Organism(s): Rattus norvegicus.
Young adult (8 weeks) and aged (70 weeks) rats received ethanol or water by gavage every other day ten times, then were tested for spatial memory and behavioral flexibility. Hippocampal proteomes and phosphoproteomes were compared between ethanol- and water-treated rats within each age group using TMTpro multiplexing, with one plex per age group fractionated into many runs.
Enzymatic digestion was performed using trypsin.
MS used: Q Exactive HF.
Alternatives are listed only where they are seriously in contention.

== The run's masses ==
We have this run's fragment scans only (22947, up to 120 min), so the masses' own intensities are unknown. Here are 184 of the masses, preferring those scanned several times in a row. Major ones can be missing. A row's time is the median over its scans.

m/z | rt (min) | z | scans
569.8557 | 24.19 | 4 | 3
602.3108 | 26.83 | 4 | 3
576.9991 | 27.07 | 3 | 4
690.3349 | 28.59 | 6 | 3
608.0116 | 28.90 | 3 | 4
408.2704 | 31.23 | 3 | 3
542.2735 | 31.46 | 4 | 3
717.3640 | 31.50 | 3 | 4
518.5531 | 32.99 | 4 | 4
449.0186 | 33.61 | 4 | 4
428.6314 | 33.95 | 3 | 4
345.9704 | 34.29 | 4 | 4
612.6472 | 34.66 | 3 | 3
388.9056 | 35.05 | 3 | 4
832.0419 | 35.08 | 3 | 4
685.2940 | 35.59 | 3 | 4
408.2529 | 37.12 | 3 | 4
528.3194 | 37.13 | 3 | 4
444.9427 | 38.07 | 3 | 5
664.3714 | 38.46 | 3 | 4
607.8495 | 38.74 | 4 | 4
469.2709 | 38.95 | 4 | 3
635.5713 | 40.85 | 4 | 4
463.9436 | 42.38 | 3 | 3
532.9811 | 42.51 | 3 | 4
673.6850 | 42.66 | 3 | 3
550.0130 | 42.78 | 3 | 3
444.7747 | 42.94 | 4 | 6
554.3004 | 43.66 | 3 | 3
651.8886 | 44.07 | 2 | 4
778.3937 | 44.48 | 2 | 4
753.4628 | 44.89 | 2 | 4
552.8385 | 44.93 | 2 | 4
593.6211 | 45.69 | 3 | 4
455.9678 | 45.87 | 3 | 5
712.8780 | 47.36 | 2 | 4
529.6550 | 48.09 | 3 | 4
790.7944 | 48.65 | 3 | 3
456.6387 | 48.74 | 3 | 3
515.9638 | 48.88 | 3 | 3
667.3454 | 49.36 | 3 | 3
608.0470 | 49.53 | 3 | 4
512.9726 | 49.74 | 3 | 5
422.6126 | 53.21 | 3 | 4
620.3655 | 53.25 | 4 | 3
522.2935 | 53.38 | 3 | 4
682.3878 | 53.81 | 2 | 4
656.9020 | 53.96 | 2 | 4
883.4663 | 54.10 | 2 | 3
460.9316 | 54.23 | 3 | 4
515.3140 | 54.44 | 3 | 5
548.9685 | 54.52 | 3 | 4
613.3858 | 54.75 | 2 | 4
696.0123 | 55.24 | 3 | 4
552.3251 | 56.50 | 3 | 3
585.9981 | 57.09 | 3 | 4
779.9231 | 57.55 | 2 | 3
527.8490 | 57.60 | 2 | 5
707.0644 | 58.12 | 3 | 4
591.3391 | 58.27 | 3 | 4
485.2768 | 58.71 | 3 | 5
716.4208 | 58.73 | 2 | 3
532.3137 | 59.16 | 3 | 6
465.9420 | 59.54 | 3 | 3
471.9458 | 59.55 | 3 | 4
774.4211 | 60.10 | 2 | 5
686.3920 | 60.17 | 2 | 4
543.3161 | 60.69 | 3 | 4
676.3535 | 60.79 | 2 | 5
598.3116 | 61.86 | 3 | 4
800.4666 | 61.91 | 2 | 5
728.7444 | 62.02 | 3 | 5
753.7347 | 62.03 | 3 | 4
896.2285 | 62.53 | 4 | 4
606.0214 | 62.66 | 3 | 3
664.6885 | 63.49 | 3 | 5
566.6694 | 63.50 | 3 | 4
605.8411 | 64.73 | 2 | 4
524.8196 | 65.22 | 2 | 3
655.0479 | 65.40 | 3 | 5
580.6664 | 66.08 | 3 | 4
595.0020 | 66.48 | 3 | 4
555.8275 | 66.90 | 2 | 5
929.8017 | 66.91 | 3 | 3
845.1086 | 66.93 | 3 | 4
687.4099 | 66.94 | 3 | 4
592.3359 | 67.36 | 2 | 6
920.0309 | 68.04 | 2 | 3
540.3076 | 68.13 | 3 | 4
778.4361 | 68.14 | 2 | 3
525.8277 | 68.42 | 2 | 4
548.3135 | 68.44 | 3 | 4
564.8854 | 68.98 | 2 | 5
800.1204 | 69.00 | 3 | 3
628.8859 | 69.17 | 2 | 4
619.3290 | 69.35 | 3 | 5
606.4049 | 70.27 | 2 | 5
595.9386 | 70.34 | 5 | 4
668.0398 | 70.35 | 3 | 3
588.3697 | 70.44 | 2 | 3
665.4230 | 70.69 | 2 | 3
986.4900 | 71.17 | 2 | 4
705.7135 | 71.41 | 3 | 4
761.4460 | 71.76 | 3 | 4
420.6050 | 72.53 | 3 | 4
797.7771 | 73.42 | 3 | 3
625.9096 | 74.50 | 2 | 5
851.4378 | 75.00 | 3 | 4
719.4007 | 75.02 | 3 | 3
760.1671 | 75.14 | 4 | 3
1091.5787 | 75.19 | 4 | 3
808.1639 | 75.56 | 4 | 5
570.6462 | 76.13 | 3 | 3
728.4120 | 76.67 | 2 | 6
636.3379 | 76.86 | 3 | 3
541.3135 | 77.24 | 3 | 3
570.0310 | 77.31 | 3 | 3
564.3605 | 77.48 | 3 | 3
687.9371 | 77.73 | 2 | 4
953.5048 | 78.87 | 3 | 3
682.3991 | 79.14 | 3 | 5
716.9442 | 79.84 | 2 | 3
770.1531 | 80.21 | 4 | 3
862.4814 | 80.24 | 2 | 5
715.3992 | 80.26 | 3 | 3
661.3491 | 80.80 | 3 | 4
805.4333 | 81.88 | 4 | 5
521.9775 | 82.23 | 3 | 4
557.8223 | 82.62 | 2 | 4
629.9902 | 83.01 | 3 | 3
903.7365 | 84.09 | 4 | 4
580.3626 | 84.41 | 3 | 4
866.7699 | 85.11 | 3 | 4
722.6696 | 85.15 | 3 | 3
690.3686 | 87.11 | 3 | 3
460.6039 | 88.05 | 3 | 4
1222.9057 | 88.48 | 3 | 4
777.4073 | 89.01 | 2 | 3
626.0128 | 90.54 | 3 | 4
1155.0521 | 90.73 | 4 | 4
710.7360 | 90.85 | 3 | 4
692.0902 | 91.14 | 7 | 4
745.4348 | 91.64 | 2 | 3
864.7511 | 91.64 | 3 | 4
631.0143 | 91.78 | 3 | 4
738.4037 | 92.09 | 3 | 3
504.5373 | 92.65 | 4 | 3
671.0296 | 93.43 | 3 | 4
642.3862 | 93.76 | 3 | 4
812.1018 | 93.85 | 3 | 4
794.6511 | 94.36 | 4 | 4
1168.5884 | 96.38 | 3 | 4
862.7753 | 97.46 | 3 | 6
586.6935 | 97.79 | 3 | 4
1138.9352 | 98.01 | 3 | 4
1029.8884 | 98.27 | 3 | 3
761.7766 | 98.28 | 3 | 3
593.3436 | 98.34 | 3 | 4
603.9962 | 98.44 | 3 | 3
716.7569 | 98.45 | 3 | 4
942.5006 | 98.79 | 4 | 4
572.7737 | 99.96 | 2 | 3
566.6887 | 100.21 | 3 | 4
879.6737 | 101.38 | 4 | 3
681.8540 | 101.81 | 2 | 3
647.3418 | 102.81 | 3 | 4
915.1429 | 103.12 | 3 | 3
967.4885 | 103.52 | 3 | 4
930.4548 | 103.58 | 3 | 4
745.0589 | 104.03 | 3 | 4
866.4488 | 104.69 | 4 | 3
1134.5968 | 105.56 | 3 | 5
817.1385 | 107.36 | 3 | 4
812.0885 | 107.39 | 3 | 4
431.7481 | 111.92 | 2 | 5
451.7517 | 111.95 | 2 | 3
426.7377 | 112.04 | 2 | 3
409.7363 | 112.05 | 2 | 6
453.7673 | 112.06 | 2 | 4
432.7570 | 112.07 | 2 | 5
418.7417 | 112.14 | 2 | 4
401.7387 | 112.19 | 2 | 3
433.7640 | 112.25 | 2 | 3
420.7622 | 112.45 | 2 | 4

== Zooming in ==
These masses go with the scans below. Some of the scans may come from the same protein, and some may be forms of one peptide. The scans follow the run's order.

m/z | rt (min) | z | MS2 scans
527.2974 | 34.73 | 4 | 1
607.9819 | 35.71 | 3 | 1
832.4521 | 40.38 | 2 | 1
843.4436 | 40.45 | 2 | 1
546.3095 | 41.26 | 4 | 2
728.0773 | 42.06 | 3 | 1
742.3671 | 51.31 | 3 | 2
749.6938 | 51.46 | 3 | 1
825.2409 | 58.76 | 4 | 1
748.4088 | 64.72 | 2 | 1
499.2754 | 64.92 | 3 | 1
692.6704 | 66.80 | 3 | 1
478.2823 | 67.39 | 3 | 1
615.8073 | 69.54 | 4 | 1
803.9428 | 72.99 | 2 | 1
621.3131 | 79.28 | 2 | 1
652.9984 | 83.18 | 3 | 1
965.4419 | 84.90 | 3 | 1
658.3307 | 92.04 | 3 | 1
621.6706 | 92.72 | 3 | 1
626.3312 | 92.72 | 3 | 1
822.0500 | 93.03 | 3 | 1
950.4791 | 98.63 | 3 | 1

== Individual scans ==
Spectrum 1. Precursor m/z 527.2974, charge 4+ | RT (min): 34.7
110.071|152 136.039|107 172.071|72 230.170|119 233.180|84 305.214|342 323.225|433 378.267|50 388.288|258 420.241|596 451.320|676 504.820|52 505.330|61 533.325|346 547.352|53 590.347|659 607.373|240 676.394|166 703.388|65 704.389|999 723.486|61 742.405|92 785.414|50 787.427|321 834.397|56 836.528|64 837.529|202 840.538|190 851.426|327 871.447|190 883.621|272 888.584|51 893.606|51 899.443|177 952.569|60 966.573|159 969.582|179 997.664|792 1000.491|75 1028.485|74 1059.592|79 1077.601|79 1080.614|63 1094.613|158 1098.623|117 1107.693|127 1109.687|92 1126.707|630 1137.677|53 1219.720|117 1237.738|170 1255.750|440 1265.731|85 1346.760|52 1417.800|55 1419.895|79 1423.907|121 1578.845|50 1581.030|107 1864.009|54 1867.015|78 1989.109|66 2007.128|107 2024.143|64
Call: (+304.21)-DLGNM(+15.99)EENK(+304.21)K(+304.21), confident, 99%
From: CD166 antigen (Alcam, O35112)
Peak identities: 451.32 (y_1), 883.62 (y_2), 997.66 (y_3), 1126.71 (y_4), 1255.75 (y_5), 787.43 (y_8++), 420.24 (b_1), 533.33 (b_2), 590.35 (b_3), 704.39 (b_4), 851.43 (b_5), 1109.69 (y_4-NH3), 1237.74 (y_5-H2O), 834.40 (b_5-NH3), 505.33 (a_2), 676.39 (a_4), 172.07 (int. GN), 547.35 (int. NK(+304.21)), 305.21 (tag ion)

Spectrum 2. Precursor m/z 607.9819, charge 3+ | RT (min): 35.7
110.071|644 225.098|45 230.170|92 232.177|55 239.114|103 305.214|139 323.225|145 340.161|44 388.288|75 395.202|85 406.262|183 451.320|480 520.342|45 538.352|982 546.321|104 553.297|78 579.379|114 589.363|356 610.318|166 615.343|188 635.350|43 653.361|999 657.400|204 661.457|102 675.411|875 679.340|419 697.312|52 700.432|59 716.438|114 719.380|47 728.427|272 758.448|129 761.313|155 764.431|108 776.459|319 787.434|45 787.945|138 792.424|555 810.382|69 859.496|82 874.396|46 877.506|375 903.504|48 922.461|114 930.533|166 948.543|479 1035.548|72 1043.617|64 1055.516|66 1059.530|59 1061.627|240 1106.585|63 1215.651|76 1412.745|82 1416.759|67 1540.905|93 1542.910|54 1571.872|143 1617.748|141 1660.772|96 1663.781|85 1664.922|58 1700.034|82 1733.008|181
Call: (+304.21)-TM(+15.99)GC(+47.98)LATTHSK(+304.21), probable, 90%
From: 4-aminobutyrate aminotransferase, mitochondrial (Abat, P50554)
Peak identities: 451.32 (y_1), 538.35 (y_2), 675.41 (y_3), 776.46 (y_4), 877.51 (y_5), 948.54 (y_6), 1061.63 (y_7), 406.26 (b_1), 553.30 (b_2), 610.32 (b_3), 761.31 (b_4), 874.40 (b_5), 520.34 (y_2-H2O), 657.40 (y_3-H2O), 758.45 (y_4-H2O), 859.50 (y_5-H2O), 930.53 (y_6-H2O), 1043.62 (y_7-H2O), 546.32 (b_3-CH4SO), 697.31 (b_4-CH4SO), 225.10 (int. HS), 239.11 (int. TH), 340.16 (int. TTH), 110.07 (imm(H)), 305.21 (tag ion)

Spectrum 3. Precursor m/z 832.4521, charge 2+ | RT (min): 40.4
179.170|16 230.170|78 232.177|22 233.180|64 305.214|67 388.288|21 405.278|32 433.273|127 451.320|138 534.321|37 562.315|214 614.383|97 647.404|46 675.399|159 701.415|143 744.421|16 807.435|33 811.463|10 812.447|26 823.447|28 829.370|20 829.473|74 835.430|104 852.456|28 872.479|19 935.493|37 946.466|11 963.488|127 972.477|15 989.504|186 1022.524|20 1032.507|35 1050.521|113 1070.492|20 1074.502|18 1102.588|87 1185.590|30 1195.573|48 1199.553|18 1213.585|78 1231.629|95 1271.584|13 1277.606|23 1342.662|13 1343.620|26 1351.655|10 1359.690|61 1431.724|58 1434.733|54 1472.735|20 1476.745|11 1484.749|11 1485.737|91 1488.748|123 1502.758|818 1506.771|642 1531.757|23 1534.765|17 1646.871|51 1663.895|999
Call: (+304.21)-QEIC(+57.02)QSYK(+304.21), confident, 99%
From: Annexin A6 (Anxa6, P48037)
Peak identities: 451.32 (y_1), 614.38 (y_2), 701.42 (y_3), 829.47 (y_4), 989.50 (y_5), 1102.59 (y_6), 1231.63 (y_7), 433.27 (b_1), 562.32 (b_2), 675.40 (b_3), 835.43 (b_4), 963.49 (b_5), 1050.52 (b_6), 1213.59 (b_7), 811.46 (y_4-H2O), 812.45 (y_4-NH3), 972.48 (y_5-NH3), 946.47 (b_5-NH3), 1032.51 (b_6-H2O), 1195.57 (b_7-H2O), 405.28 (a_1), 534.32 (a_2), 647.40 (a_3), 807.44 (a_4), 935.49 (a_5), 1022.52 (a_6), 1185.59 (a_7), 823.45 (parent-H2O++), 1663.90 (parent), 305.21 (tag ion)

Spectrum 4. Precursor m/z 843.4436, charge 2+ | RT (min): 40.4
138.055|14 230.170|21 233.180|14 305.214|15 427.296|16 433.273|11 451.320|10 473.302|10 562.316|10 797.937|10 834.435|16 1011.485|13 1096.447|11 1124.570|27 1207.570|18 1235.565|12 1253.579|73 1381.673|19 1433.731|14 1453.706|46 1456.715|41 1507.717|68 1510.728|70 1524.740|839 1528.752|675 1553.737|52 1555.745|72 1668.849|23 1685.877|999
Call: not identified

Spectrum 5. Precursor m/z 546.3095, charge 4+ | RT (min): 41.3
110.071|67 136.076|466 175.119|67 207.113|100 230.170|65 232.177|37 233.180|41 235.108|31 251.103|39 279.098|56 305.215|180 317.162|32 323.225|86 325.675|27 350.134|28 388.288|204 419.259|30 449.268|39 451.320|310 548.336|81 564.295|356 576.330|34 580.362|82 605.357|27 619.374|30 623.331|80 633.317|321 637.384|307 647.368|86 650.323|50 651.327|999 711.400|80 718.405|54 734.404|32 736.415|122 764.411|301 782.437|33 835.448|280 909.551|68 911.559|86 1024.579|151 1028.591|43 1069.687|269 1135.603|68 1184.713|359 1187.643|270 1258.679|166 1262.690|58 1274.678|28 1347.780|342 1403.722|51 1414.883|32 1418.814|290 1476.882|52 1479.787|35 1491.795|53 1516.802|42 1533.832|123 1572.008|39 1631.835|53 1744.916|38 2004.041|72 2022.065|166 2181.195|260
Call: (+304.21)-GSDSIAYDK(+304.21)GEK(+304.21), confident, 99%
From: Alpha-adducin (Add1, Q63028)
Peak identities: 451.32 (y_1), 580.36 (y_2), 637.38 (y_3), 1069.69 (y_4), 1184.71 (y_5), 1347.78 (y_6), 1418.81 (y_7), 449.27 (b_2), 564.30 (b_3), 651.33 (b_4), 764.41 (b_5), 835.45 (b_6), 619.37 (y_3-H2O), 633.32 (b_4-H2O), 623.33 (a_4), 736.42 (a_5), 207.11 (int. AY-CO), 235.11 (int. AY), 251.10 (int. YD-CO), 279.10 (int. YD), 350.13 (int. AYD), 548.34 (int. DK(+304.21)), 605.36 (int. DK(+304.21)G), 711.40 (int. YDK(+304.21)), 734.40 (int. DK(+304.21)GE), 782.44 (int. AYDK(+304.21)), 136.08 (imm(Y)), 305.22 (tag ion)

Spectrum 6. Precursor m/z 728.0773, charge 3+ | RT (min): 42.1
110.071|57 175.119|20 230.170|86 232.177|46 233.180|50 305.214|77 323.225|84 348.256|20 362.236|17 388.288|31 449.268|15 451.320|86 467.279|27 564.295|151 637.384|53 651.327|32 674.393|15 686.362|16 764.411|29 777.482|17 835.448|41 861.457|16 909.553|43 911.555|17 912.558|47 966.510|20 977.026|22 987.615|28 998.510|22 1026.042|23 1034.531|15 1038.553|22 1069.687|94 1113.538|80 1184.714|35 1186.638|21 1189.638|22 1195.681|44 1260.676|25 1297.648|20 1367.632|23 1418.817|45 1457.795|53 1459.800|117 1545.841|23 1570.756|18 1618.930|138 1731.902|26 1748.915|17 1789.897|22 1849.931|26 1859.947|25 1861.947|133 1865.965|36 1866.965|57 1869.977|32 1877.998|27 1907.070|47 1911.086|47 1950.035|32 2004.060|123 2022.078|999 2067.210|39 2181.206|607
The same neutral mass as scan 5, at another charge. Shared peaks include that scan's b_4, b_5, b_6, y_1, y_3, y_4, y_5 and y_7.
Call: (+304.21)-GSDSIAYDK(+304.21)GEK(+304.21), confident, 99%
From: Alpha-adducin (Add1, Q63028)
Peak identities: 451.32 (y_1), 637.38 (y_3), 1069.69 (y_4), 1184.71 (y_5), 674.39 (y_6++), 1418.82 (y_7), 1618.93 (y_9), 362.24 (b_1), 449.27 (b_2), 564.30 (b_3), 651.33 (b_4), 764.41 (b_5), 835.45 (b_6), 998.51 (b_7), 1113.54 (b_8), 1545.84 (b_9), 1731.90 (b_11), 305.21 (tag ion)

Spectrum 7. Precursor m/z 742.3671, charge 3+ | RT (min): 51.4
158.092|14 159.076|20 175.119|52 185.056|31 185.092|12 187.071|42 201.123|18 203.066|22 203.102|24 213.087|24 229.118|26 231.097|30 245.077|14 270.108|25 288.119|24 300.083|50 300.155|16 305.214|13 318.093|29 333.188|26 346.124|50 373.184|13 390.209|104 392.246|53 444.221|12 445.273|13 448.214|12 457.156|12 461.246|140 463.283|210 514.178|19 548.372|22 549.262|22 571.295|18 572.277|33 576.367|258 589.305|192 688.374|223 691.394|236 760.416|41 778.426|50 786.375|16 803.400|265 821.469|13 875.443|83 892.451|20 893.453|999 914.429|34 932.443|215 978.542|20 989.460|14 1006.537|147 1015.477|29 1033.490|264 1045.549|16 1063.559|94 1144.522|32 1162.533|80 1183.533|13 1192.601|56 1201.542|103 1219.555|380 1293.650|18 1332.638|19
Call: (+304.21)-SAIDSDIGETEDVQAGGTR, confident, 99%
From: ATP-binding cassette, subfamily A (ABC1), member 8a (Abca8a, D3ZCF8)
Peak identities: 175.12 (y_1), 333.19 (y_3), 390.21 (y_4), 461.25 (y_5), 589.31 (y_6), 688.37 (y_7), 803.40 (y_8), 932.44 (y_9), 1033.49 (y_10), 1162.53 (y_11), 1219.56 (y_12), 1332.64 (y_13), 392.25 (b_1), 463.28 (b_2), 576.37 (b_3), 691.39 (b_4), 778.43 (b_5), 893.45 (b_6), 1006.54 (b_7), 1063.56 (b_8), 1192.60 (b_9), 1293.65 (b_10), 158.09 (y_1-NH3), 373.18 (y_4-NH3), 444.22 (y_5-NH3), 571.30 (y_6-H2O), 572.28 (y_6-NH3), 786.38 (y_8-NH3), 914.43 (y_9-H2O), 1015.48 (y_10-H2O), 1144.52 (y_11-H2O), 1201.54 (y_12-H2O), 445.27 (b_2-H2O), 760.42 (b_5-H2O), 875.44 (b_6-H2O), 1045.55 (b_8-H2O), 548.37 (a_3), 978.54 (a_7), 159.08 (int. GT), 185.06 (int. DS-H2O), 187.07 (int. GE), 201.12 (int. ID-CO), 203.07 (int. DS), 203.10 (int. ET-CO), 213.09 (int. ET-H2O), 229.12 (int. ID), 231.10 (int. ET), 245.08 (int. ED), 270.11 (int. GET-H2O), 288.12 (int. GET), 300.08 (int. DSD-H2O), 300.16 (int. AID), 318.09 (int. DSD), 346.12 (int. TED), 305.21 (tag ion)

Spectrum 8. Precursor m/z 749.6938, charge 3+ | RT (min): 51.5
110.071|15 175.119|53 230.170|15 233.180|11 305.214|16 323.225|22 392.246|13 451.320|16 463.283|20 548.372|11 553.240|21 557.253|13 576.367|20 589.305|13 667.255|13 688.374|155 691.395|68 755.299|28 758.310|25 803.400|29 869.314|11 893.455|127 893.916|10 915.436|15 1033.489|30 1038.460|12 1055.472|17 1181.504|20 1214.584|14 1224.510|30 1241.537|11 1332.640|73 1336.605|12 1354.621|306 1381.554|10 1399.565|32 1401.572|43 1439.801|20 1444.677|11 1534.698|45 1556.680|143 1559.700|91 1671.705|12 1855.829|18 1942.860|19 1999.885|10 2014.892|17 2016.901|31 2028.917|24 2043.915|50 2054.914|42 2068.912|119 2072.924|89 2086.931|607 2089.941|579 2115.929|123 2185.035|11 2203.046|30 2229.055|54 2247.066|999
Relative to scan 7, the neutral mass is about 21.98 Da heavier. Shared peaks include scan 7's b_3, b_4, b_6, y_1, y_6, y_7, y_8 and y_10. Moved by the same mass: scan 7's b_9 to 1214.58, y_12 to 1241.54, y_13 to 1354.62.
Call: (+304.21)-SAIDSDIGETEDVQAGGTR, carrying a sodium ion in place of a proton (+21.982 Da) at an undetermined site, probable, 90%
From: ATP-binding cassette, subfamily A (ABC1), member 8a (Abca8a, D3ZCF8)
Peak identities: 175.12 (y_1), 589.31 (y_6), 688.37 (y_7), 803.40 (y_8), 1033.49 (y_10), 1241.54 (y_12), 1354.62 (y_13), 1556.68 (y_15), 1671.71 (y_16), 1855.83 (y_18), 392.25 (b_1), 463.28 (b_2), 576.37 (b_3), 691.40 (b_4), 893.46 (b_6), 1214.58 (b_9), 1444.68 (b_11), 1559.70 (b_12), 1224.51 (y_12-NH3), 1336.61 (y_13-H2O), 548.37 (a_3), 2247.07 (parent), 305.21 (tag ion)

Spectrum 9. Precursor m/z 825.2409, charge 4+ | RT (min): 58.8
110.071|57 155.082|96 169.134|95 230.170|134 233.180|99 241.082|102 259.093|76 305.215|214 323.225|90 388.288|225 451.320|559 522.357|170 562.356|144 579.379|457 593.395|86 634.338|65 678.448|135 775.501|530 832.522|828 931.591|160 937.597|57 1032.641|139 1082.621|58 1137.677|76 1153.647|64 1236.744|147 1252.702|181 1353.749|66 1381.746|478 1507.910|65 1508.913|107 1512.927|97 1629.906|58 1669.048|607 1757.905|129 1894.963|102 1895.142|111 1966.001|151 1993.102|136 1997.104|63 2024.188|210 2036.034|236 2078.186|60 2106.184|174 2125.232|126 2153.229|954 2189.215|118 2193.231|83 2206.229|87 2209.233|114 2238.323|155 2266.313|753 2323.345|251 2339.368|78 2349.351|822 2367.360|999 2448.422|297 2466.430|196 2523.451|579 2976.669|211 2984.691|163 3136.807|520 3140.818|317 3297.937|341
Call: (+304.21)-K(+304.21)EAGELK(+304.21)PEEEITVGPVQK(+304.21), confident, 99%
From: Coatomer subunit beta (Copb1, P23514)
Peak identities: 451.32 (y_1), 579.38 (y_2), 678.45 (y_3), 775.50 (y_4), 832.52 (y_5), 931.59 (y_6), 1032.64 (y_7), 1629.91 (y_12), 937.60 (b_3), 1236.74 (b_6), 1669.05 (b_7), 1895.14 (b_9), 2024.19 (b_10), 2153.23 (b_11), 2266.31 (b_12), 2367.36 (b_13), 2466.43 (b_14), 2523.45 (b_15), 562.36 (y_2-NH3), 2349.35 (b_13-H2O), 2448.42 (b_14-H2O), 2125.23 (a_11), 2238.32 (a_12), 2339.37 (a_13), 3297.94 (parent), 155.08 (int. GP), 241.08 (int. EE-H2O), 259.09 (int. EE), 305.22 (tag ion)

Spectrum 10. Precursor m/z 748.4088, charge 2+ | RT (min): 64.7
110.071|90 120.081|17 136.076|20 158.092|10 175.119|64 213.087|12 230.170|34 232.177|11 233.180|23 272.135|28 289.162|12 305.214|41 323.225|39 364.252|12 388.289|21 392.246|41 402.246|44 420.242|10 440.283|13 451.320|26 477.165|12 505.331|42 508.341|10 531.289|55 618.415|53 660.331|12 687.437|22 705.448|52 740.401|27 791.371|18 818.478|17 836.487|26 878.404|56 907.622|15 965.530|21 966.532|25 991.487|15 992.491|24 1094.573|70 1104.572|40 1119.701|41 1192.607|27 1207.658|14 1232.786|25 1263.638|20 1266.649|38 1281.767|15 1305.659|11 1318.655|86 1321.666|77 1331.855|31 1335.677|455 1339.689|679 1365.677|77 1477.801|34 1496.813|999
Call: (+304.21)-SLISMEEINR, confident, 99%
From: Translin-associated protein X (Tsnax, Q9JHB5)
Peak identities: 175.12 (y_1), 289.16 (y_2), 402.25 (y_3), 531.29 (y_4), 660.33 (y_5), 791.37 (y_6), 878.40 (y_7), 991.49 (y_8), 1104.57 (y_9), 392.25 (b_1), 505.33 (b_2), 618.42 (b_3), 705.45 (b_4), 836.49 (b_5), 965.53 (b_6), 1094.57 (b_7), 1207.66 (b_8), 158.09 (y_1-NH3), 272.14 (y_2-NH3), 687.44 (b_4-H2O), 818.48 (b_5-H2O), 364.25 (a_1), 305.21 (tag ion), 966.53 (b_6 isotope)

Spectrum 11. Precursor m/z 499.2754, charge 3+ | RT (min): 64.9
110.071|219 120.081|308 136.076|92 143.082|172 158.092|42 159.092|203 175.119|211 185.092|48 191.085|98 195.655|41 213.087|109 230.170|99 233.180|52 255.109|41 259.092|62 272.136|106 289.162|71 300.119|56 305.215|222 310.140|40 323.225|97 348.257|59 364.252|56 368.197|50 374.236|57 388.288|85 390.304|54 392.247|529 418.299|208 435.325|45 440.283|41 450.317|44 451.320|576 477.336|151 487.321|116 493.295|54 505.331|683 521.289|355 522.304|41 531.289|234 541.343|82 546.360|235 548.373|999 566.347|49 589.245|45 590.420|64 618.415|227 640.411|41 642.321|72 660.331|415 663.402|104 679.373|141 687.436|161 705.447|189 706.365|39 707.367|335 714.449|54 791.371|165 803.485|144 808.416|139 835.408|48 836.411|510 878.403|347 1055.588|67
The same neutral mass as scan 10, in a different charge state and at about the same time. Recurring here: scan 10's b_3, b_4, y_1, y_2, y_4, y_5, y_6 and y_7.
Call: (+304.21)-SLISMEEINR, confident, 99%
From: Translin-associated protein X (Tsnax, Q9JHB5)
Peak identities: 175.12 (y_1), 289.16 (y_2), 531.29 (y_4), 660.33 (y_5), 791.37 (y_6), 878.40 (y_7), 392.25 (b_1), 505.33 (b_2), 618.42 (b_3), 705.45 (b_4), 158.09 (y_1-NH3), 272.14 (y_2-NH3), 642.32 (y_5-H2O), 487.32 (b_2-H2O), 687.44 (b_4-H2O), 364.25 (a_1), 477.34 (a_2), 590.42 (a_3), 305.22 (tag ion)

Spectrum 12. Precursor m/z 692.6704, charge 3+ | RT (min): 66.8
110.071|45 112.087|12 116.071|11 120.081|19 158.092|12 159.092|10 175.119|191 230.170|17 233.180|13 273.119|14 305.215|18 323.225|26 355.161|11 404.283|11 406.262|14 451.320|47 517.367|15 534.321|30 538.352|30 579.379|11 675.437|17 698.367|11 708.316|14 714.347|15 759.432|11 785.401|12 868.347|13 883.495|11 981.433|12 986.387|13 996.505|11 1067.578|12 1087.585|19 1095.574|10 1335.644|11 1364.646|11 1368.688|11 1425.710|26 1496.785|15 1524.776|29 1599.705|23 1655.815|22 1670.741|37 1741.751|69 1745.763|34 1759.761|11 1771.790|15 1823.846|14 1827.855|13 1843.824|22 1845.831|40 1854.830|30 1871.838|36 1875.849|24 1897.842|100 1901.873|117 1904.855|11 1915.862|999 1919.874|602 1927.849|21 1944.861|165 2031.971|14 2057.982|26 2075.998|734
Call: no peptide assigned

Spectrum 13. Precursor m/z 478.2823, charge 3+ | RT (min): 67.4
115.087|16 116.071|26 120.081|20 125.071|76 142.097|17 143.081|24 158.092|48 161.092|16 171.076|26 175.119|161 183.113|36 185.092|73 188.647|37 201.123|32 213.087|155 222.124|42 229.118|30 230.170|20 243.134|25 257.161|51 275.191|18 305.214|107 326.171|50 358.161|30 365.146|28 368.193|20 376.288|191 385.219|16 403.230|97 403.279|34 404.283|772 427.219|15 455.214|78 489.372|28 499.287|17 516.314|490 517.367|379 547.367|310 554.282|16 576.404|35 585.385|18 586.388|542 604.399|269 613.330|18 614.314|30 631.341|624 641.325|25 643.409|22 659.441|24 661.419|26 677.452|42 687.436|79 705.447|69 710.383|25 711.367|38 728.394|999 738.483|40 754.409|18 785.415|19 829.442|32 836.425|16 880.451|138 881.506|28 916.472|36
Call: (+304.21)-VLSTPDLEVR, confident, 99%
From: Coatomer subunit beta (Copb1, P23514)
Peak identities: 175.12 (y_1), 403.23 (y_3), 516.31 (y_4), 631.34 (y_5), 728.39 (y_6), 829.44 (y_7), 916.47 (y_8), 404.28 (b_1), 517.37 (b_2), 604.40 (b_3), 705.45 (b_4), 158.09 (y_1-NH3), 257.16 (y_2-NH3), 385.22 (y_3-H2O), 499.29 (y_4-NH3), 613.33 (y_5-H2O), 614.31 (y_5-NH3), 710.38 (y_6-H2O), 711.37 (y_6-NH3), 586.39 (b_3-H2O), 687.44 (b_4-H2O), 376.29 (a_1), 489.37 (a_2), 576.40 (a_3), 677.45 (a_4), 183.11 (int. LS-H2O), 185.09 (int. PD-CO), 201.12 (int. LS), 213.09 (int. PD), 229.12 (int. DL), 243.13 (int. LE), 326.17 (int. PDL), 358.16 (int. DLE), 427.22 (int. TPDL), 455.21 (int. PDLE), 554.28 (int. PDLEV), 305.21 (tag ion)

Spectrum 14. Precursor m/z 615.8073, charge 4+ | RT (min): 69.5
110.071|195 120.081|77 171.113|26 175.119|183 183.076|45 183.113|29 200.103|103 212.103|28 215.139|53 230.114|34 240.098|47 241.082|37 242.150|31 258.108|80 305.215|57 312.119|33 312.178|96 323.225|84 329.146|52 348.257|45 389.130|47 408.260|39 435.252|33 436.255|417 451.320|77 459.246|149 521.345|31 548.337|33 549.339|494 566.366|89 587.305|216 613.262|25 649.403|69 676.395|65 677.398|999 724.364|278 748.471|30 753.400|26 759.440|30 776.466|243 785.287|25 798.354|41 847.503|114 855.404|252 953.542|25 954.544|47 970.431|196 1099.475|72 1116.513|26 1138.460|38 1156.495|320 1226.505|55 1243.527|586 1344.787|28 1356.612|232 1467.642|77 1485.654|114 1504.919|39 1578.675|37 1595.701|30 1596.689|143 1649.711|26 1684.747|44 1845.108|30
Call: (+304.21)-MLQVAQELSGEDMHQFHR, confident, 99%
From: Translin-associated protein X (Tsnax, Q9JHB5)
Peak identities: 175.12 (y_1), 312.18 (y_2), 459.25 (y_3), 587.31 (y_4), 724.36 (y_5), 855.40 (y_6), 970.43 (y_7), 1099.48 (y_8), 1156.50 (y_9), 1243.53 (y_10), 1356.61 (y_11), 1485.65 (y_12), 1684.75 (y_14), 436.26 (b_1), 549.34 (b_2), 677.40 (b_3), 776.47 (b_4), 847.50 (b_5), 1226.51 (y_10-NH3), 613.26 (y_10-H2O++), 1467.64 (y_12-H2O), 1595.70 (y_13-H2O), 1596.69 (y_13-NH3), 798.35 (y_13-H2O++), 759.44 (b_4-NH3), 408.26 (a_1), 521.35 (a_2), 649.40 (a_3), 748.47 (a_4), 171.11 (int. VA), 200.10 (int. AQ), 230.11 (int. QE-CO), 240.10 (int. QE-H2O), 242.15 (int. LQ), 258.11 (int. QE), 329.15 (int. AQE), 389.13 (int. SGED), 110.07 (imm(H)), 120.08 (imm(F)), 305.22 (tag ion)

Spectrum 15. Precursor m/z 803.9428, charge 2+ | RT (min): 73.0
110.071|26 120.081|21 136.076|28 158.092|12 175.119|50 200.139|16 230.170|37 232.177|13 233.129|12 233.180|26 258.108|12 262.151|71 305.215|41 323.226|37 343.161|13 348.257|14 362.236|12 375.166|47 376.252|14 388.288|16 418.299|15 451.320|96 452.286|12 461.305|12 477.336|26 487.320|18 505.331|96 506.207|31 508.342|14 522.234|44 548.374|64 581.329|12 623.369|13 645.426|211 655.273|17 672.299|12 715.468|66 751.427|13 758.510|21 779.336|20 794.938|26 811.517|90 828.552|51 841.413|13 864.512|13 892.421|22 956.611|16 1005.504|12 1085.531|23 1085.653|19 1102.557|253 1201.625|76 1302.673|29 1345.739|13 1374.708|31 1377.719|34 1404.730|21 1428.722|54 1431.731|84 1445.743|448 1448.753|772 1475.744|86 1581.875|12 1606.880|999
Call: (+304.21)-TVPLIQEMESR, confident, 99%
From: Glioblastoma amplified sequence (Nipsnap2, Q5RK08)
Peak identities: 175.12 (y_1), 262.15 (y_2), 522.23 (y_4), 779.34 (y_6), 892.42 (y_7), 1005.50 (y_8), 1102.56 (y_9), 1201.63 (y_10), 505.33 (b_2), 715.47 (b_4), 828.55 (b_5), 956.61 (b_6), 1085.65 (b_7), 1345.74 (b_9), 158.09 (y_1-NH3), 1085.53 (y_9-NH3), 487.32 (b_2-H2O), 477.34 (a_2), 794.94 (parent-H2O++), 1606.88 (parent), 452.29 (int. PLIQ), 581.33 (int. PLIQE), 305.22 (tag ion)

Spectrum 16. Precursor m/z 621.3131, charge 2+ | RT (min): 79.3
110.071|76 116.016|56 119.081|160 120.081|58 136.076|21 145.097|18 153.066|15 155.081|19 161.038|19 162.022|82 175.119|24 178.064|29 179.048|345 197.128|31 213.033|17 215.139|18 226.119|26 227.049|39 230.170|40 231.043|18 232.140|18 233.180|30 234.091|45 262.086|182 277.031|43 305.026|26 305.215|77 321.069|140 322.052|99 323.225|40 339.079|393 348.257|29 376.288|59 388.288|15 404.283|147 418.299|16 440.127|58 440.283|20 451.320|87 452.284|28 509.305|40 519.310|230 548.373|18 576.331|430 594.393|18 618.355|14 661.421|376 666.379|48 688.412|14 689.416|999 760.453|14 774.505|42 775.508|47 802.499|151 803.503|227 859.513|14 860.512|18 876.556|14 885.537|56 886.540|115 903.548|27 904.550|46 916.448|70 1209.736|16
Call: (+304.21)-VDGLLTC(+57.02)C(+57.02), confident, 99%
From: N(G),N(G)-dimethylarginine dimethylaminohydrolase 1 (Ddah1, O08557)
Peak identities: 179.05 (y_1), 339.08 (y_2), 440.13 (y_3), 404.28 (b_1), 519.31 (b_2), 576.33 (b_3), 689.42 (b_4), 802.50 (b_5), 903.55 (b_6), 161.04 (y_1-H2O), 321.07 (y_2-H2O), 885.54 (b_6-H2O), 376.29 (a_1), 661.42 (a_4), 774.51 (a_5), 197.13 (int. LT-H2O), 215.14 (int. LT), 234.09 (int. TC(+57.02)-CO), 262.09 (int. TC(+57.02)), 305.22 (tag ion)

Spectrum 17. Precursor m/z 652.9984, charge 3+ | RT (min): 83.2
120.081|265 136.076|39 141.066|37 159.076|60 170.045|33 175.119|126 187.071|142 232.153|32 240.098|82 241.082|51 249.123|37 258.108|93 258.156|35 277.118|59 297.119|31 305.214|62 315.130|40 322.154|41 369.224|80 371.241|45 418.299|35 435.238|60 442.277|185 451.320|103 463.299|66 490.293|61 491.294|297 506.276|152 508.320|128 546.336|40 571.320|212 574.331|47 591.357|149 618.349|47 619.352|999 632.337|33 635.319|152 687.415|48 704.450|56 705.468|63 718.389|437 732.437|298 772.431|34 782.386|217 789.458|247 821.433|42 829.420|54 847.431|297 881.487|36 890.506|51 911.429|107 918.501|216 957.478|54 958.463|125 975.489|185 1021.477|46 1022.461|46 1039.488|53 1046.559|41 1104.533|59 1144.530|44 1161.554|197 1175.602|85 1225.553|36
Call: (+304.21)-WQIGEQEFEALM(+15.99)R, confident, 99%
From: Alpha-adducin (Add1, Q63028)
Peak identities: 175.12 (y_1), 322.15 (y_2), 435.24 (y_3), 506.28 (y_4), 635.32 (y_5), 782.39 (y_6), 911.43 (y_7), 1039.49 (y_8), 1225.55 (y_10), 491.29 (b_1), 619.35 (b_2), 732.44 (b_3), 789.46 (b_4), 918.50 (b_5), 1046.56 (b_6), 1175.60 (b_7), 258.16 (y_2-CH4SO), 371.24 (y_3-CH4SO), 442.28 (y_4-CH4SO), 571.32 (y_5-CH4SO), 718.39 (y_6-CH4SO), 847.43 (y_7-CH4SO), 975.49 (y_8-CH4SO), 1021.48 (y_8-H2O), 1022.46 (y_8-NH3), 1104.53 (y_9-CH4SO), 1161.55 (y_10-CH4SO), 772.43 (b_4-NH3), 463.30 (a_1), 591.36 (a_2), 890.51 (a_5), 159.08 (int. GE-CO), 187.07 (int. GE), 240.10 (int. EQ-H2O), 249.12 (int. EF-CO), 258.11 (int. EQ), 277.12 (int. EF), 297.12 (int. GEQ-H2O), 315.13 (int. GEQ), 120.08 (imm(F)), 305.21 (tag ion)

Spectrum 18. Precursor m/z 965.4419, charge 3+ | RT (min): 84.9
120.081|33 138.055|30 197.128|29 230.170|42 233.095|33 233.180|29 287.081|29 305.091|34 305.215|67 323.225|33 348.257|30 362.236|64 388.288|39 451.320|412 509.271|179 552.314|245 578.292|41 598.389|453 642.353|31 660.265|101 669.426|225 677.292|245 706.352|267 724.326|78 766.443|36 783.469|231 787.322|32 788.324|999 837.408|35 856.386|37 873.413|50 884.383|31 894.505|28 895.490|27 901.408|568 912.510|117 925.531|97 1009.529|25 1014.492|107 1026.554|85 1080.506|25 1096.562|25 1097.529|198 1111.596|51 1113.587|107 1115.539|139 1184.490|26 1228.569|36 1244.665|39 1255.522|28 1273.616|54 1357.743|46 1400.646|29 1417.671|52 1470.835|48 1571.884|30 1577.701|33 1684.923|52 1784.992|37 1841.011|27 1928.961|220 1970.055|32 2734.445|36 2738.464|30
Call: (+304.21)-GM(+15.99)C(+47.98)QLITMAC(+57.02)GSC(+57.02)SNENAFK(+304.21), probable, 90%
From: 4-aminobutyrate aminotransferase, mitochondrial (Abat, P50554)
Peak identities: 451.32 (y_1), 598.39 (y_2), 669.43 (y_3), 783.47 (y_4), 912.51 (y_5), 1026.55 (y_6), 1113.59 (y_7), 1273.62 (y_8), 1417.67 (y_10), 1577.70 (y_11), 362.24 (b_1), 509.27 (b_2), 660.27 (b_3), 788.32 (b_4), 901.41 (b_5), 1014.49 (b_6), 1115.54 (b_7), 766.44 (y_4-NH3), 894.51 (y_5-H2O), 895.49 (y_5-NH3), 1009.53 (y_6-NH3), 1096.56 (y_7-NH3), 1400.65 (y_10-NH3), 724.33 (b_4-CH4SO), 837.41 (b_5-CH4SO), 884.38 (b_5-NH3), 1097.53 (b_7-H2O), 1228.57 (b_8-H2O), 873.41 (a_5), 233.10 (int. TM), 287.08 (int. C(+57.02)GS-H2O), 305.09 (int. C(+57.02)GS), 120.08 (imm(F)), 305.22 (tag ion)

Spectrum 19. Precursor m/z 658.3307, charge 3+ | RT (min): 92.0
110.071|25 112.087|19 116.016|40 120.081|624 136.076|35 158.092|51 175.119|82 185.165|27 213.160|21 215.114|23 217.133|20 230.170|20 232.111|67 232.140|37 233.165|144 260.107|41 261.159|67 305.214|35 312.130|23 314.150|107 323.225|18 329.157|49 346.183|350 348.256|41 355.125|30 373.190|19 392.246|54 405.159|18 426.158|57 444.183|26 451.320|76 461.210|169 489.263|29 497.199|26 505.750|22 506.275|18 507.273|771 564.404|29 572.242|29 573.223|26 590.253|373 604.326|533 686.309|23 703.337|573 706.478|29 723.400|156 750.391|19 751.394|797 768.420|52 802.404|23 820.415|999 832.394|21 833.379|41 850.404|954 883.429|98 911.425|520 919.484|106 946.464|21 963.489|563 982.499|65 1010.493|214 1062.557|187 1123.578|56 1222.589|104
Call: (+304.21)-SDPFC(+57.02)VLFIEDNGR, confident, 99%
From: Copine-2 (Cpne2, F1M1L9)
Peak identities: 175.12 (y_1), 232.14 (y_2), 346.18 (y_3), 461.21 (y_4), 590.25 (y_5), 703.34 (y_6), 850.40 (y_7), 963.49 (y_8), 1062.56 (y_9), 1222.59 (y_10), 392.25 (b_1), 507.27 (b_2), 604.33 (b_3), 751.39 (b_4), 911.43 (b_5), 1010.49 (b_6), 1123.58 (b_7), 158.09 (y_1-NH3), 215.11 (y_2-NH3), 329.16 (y_3-NH3), 444.18 (y_4-NH3), 572.24 (y_5-H2O), 573.22 (y_5-NH3), 686.31 (y_6-NH3), 832.39 (y_7-H2O), 833.38 (y_7-NH3), 946.46 (y_8-NH3), 489.26 (b_2-H2O), 723.40 (a_4), 883.43 (a_5), 982.50 (a_6), 185.17 (int. VL-CO), 213.16 (int. VL), 232.11 (int. C(+57.02)V-CO), 233.17 (int. LF-CO), 260.11 (int. C(+57.02)V), 261.16 (int. LF), 373.19 (int. C(+57.02)VL), 405.16 (int. PFC(+57.02)), 112.09 (imm(R-NH3)), 120.08 (imm(F)), 305.21 (tag ion)

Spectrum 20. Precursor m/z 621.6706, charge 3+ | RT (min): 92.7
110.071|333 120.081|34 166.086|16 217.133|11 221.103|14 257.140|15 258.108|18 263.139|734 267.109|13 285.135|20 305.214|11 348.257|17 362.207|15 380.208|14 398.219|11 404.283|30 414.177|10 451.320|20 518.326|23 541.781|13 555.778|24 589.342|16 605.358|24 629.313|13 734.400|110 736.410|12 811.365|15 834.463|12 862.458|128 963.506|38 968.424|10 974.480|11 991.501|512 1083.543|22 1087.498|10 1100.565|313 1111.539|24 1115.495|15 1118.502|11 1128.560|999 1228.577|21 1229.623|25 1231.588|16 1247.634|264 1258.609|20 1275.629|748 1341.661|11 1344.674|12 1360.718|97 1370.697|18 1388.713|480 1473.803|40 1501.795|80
Call: (+304.21)-VNSEQEHFLIVPF, confident, 99%
From: Alpha-adducin (Add1, Q63028)
Peak identities: 166.09 (y_1), 263.14 (y_2), 362.21 (y_3), 404.28 (b_1), 518.33 (b_2), 605.36 (b_3), 734.40 (b_4), 862.46 (b_5), 991.50 (b_6), 1128.56 (b_7), 1275.63 (b_8), 1388.71 (b_9), 1501.80 (b_10), 974.48 (b_6-NH3), 1111.54 (b_7-NH3), 555.78 (b_7-H2O++), 1258.61 (b_8-NH3), 629.31 (b_8-H2O++), 1370.70 (b_9-H2O), 834.46 (a_5), 963.51 (a_6), 1100.57 (a_7), 1247.63 (a_8), 1360.72 (a_9), 1473.80 (a_10), 257.14 (int. HF-CO), 258.11 (int. EQ), 267.11 (int. EH), 285.14 (int. HF), 398.22 (int. HFL), 414.18 (int. EHF), 110.07 (imm(H)), 120.08 (imm(F)), 305.21 (tag ion)

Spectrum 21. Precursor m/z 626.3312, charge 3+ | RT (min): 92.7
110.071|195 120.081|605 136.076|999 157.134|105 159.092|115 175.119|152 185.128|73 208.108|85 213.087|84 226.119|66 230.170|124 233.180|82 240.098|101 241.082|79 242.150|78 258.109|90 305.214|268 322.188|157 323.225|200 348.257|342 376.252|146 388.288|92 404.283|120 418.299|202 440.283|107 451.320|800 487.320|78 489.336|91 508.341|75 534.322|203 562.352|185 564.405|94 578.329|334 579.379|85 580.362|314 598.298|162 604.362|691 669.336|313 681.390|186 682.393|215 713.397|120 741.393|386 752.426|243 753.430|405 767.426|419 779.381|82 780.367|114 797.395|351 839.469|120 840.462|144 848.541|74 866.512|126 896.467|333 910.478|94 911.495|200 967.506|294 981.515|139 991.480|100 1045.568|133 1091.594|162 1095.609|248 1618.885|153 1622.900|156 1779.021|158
Call: (+304.21)-ALDYEALQAFEFR, confident, 99%
From: Protocadherin beta 16-like (AC131360.2, A0A8I5ZTE3)
Peak identities: 175.12 (y_1), 322.19 (y_2), 226.12 (y_3++), 598.30 (y_4), 669.34 (y_5), 797.40 (y_6), 910.48 (y_7), 981.52 (y_8), 376.25 (b_1), 489.34 (b_2), 604.36 (b_3), 767.43 (b_4), 896.47 (b_5), 967.51 (b_6), 779.38 (y_6-H2O), 780.37 (y_6-NH3), 348.26 (a_1), 157.13 (int. AL-CO), 185.13 (int. AL), 242.15 (int. LQ), 120.08 (imm(F)), 136.08 (imm(Y)), 305.21 (tag ion)

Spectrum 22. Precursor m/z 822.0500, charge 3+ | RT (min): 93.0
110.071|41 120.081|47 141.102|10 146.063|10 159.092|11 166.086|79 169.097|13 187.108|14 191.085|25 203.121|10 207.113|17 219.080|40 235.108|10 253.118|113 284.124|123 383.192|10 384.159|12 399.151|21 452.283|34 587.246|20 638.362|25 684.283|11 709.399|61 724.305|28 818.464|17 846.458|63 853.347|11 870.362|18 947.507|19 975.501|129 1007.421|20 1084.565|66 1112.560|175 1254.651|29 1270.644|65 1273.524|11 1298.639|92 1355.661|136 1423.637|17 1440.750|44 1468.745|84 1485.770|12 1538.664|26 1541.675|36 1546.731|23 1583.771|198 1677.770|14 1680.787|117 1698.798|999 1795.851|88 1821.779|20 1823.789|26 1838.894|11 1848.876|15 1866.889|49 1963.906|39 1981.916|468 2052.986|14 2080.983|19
Call: (+304.21)-FWAHEHWGLDDPADVMSF, confident, 99%
From: 4-aminobutyrate aminotransferase, mitochondrial (Abat, P50554)
Peak identities: 166.09 (y_1), 253.12 (y_2), 384.16 (y_3), 452.28 (b_1), 638.36 (b_2), 709.40 (b_3), 846.46 (b_4), 975.50 (b_5), 1112.56 (b_6), 1298.64 (b_7), 1355.66 (b_8), 1468.75 (b_9), 1583.77 (b_10), 1698.80 (b_11), 1795.85 (b_12), 1866.89 (b_13), 1981.92 (b_14), 2080.98 (b_15), 235.11 (y_2-H2O), 1680.79 (b_11-H2O), 1848.88 (b_13-H2O), 1963.91 (b_14-H2O), 818.46 (a_4), 947.51 (a_5), 1084.57 (a_6), 1270.64 (a_7), 1440.75 (a_9), 1838.89 (a_13), 2052.99 (a_15), 141.10 (int. PA-CO), 169.10 (int. PA), 191.09 (int. MS-CO), 219.08 (int. MS), 284.12 (int. DPA), 383.19 (int. PADV), 399.15 (int. DDPA), 110.07 (imm(H)), 120.08 (imm(F)), 159.09 (imm(W))

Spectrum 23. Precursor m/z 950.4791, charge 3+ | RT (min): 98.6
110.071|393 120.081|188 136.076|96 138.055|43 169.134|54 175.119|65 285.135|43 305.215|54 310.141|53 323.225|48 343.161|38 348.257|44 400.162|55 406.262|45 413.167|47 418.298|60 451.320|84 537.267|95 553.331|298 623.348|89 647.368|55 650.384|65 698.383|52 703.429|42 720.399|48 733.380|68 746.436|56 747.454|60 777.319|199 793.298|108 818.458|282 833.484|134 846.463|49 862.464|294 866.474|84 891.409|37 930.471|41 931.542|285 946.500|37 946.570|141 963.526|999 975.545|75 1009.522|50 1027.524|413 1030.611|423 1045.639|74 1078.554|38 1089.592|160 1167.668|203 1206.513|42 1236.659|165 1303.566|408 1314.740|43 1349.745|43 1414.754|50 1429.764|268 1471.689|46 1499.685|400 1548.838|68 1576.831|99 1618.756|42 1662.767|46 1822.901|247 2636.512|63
Call: (+304.21)-LGIDDLVHFDFMDPPAPETLM(+15.99)R, confident, 99%
From: RNA helicase (Dhx15, D3ZD97)
Peak identities: 175.12 (y_1), 930.47 (y_8), 1027.52 (y_9), 418.30 (b_1), 703.43 (b_4), 818.46 (b_5), 931.54 (b_6), 1030.61 (b_7), 1167.67 (b_8), 1314.74 (b_9), 1429.76 (b_10), 1576.83 (b_11), 1822.90 (b_13), 698.38 (y_6-CH4SO), 866.47 (y_8-CH4SO), 963.53 (y_9-CH4SO), 1009.52 (y_9-H2O), 1078.55 (y_10-CH4SO), 1471.69 (y_13-CH4SO), 1618.76 (y_14-CH4SO), 1548.84 (a_11), 310.14 (int. DPP), 400.16 (int. HFD), 110.07 (imm(H)), 120.08 (imm(F)), 305.22 (tag ion)

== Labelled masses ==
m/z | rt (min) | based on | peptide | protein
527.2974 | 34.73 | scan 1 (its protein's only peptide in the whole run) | (+304.21)-DLGNM(+15.99)EENK(+304.21)K(+304.21) | Alcam (rests on one peptide)
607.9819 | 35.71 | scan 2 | (+304.21)-TM(+15.99)GC(+47.98)LATTHSK(+304.21) | Abat
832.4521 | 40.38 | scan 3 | (+304.21)-QEIC(+57.02)QSYK(+304.21) | Anxa6
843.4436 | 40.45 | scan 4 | unlabelled | -
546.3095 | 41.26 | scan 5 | (+304.21)-GSDSIAYDK(+304.21)GEK(+304.21) | Add1
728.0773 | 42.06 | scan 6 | (+304.21)-GSDSIAYDK(+304.21)GEK(+304.21) | Add1
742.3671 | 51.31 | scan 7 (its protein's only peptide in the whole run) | (+304.21)-SAIDSDIGETEDVQAGGTR | Abca8a (rests on one peptide)
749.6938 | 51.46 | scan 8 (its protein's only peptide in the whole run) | (+304.21)-SAIDSDIGETEDVQAGGTR plus a sodium ion in place of a proton (+21.982 Da), site not determined | Abca8a (rests on one peptide)
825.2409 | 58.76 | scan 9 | (+304.21)-K(+304.21)EAGELK(+304.21)PEEEITVGPVQK(+304.21) | Copb1
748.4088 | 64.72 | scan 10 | (+304.21)-SLISMEEINR | Tsnax
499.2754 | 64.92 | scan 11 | (+304.21)-SLISMEEINR | Tsnax
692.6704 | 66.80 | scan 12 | unlabelled | -
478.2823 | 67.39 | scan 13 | (+304.21)-VLSTPDLEVR | Copb1
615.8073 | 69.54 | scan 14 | (+304.21)-MLQVAQELSGEDMHQFHR | Tsnax
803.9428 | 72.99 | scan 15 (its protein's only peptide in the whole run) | (+304.21)-TVPLIQEMESR | Nipsnap2 (rests on one peptide)
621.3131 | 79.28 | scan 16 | (+304.21)-VDGLLTC(+57.02)C(+57.02) | Ddah1
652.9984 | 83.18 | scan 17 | (+304.21)-WQIGEQEFEALM(+15.99)R | Add1
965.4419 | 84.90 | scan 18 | (+304.21)-GM(+15.99)C(+47.98)QLITMAC(+57.02)GSC(+57.02)SNENAFK(+304.21) | Abat
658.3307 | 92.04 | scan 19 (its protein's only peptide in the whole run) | (+304.21)-SDPFC(+57.02)VLFIEDNGR | Cpne2 (rests on one peptide)
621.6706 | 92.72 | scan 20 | (+304.21)-VNSEQEHFLIVPF | Add1
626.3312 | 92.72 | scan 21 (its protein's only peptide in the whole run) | (+304.21)-ALDYEALQAFEFR | Protocadherin beta 16-like (A0A8I5ZTE3) (rests on one peptide)
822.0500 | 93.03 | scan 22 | (+304.21)-FWAHEHWGLDDPADVMSF | Abat
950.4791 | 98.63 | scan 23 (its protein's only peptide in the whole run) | (+304.21)-LGIDDLVHFDFMDPPAPETLM(+15.99)R | Dhx15 (rests on one peptide)

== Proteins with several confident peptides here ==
- Scans 2, 18 and 22: 3 peptides of 4-aminobutyrate aminotransferase, mitochondrial (Abat, P50554). These scans cover residues 154-173, 221-231 and 338-355 of its 500 residues.
- Scans 5, 6, 17 and 20: 3 peptides of Alpha-adducin (Add1, Q63028). These scans cover residues 132-143, 173-185 and 370-382 of its 735 residues.
- Scans 9 and 13: 2 peptides of Coatomer subunit beta (Copb1, P23514). These scans cover residues 328-337 and 495-513 of its 953 residues.
- Scans 10, 11 and 14: 2 peptides of Translin-associated protein X (Tsnax, Q9JHB5). These scans cover residues 101-118 and 141-150 of its 290 residues.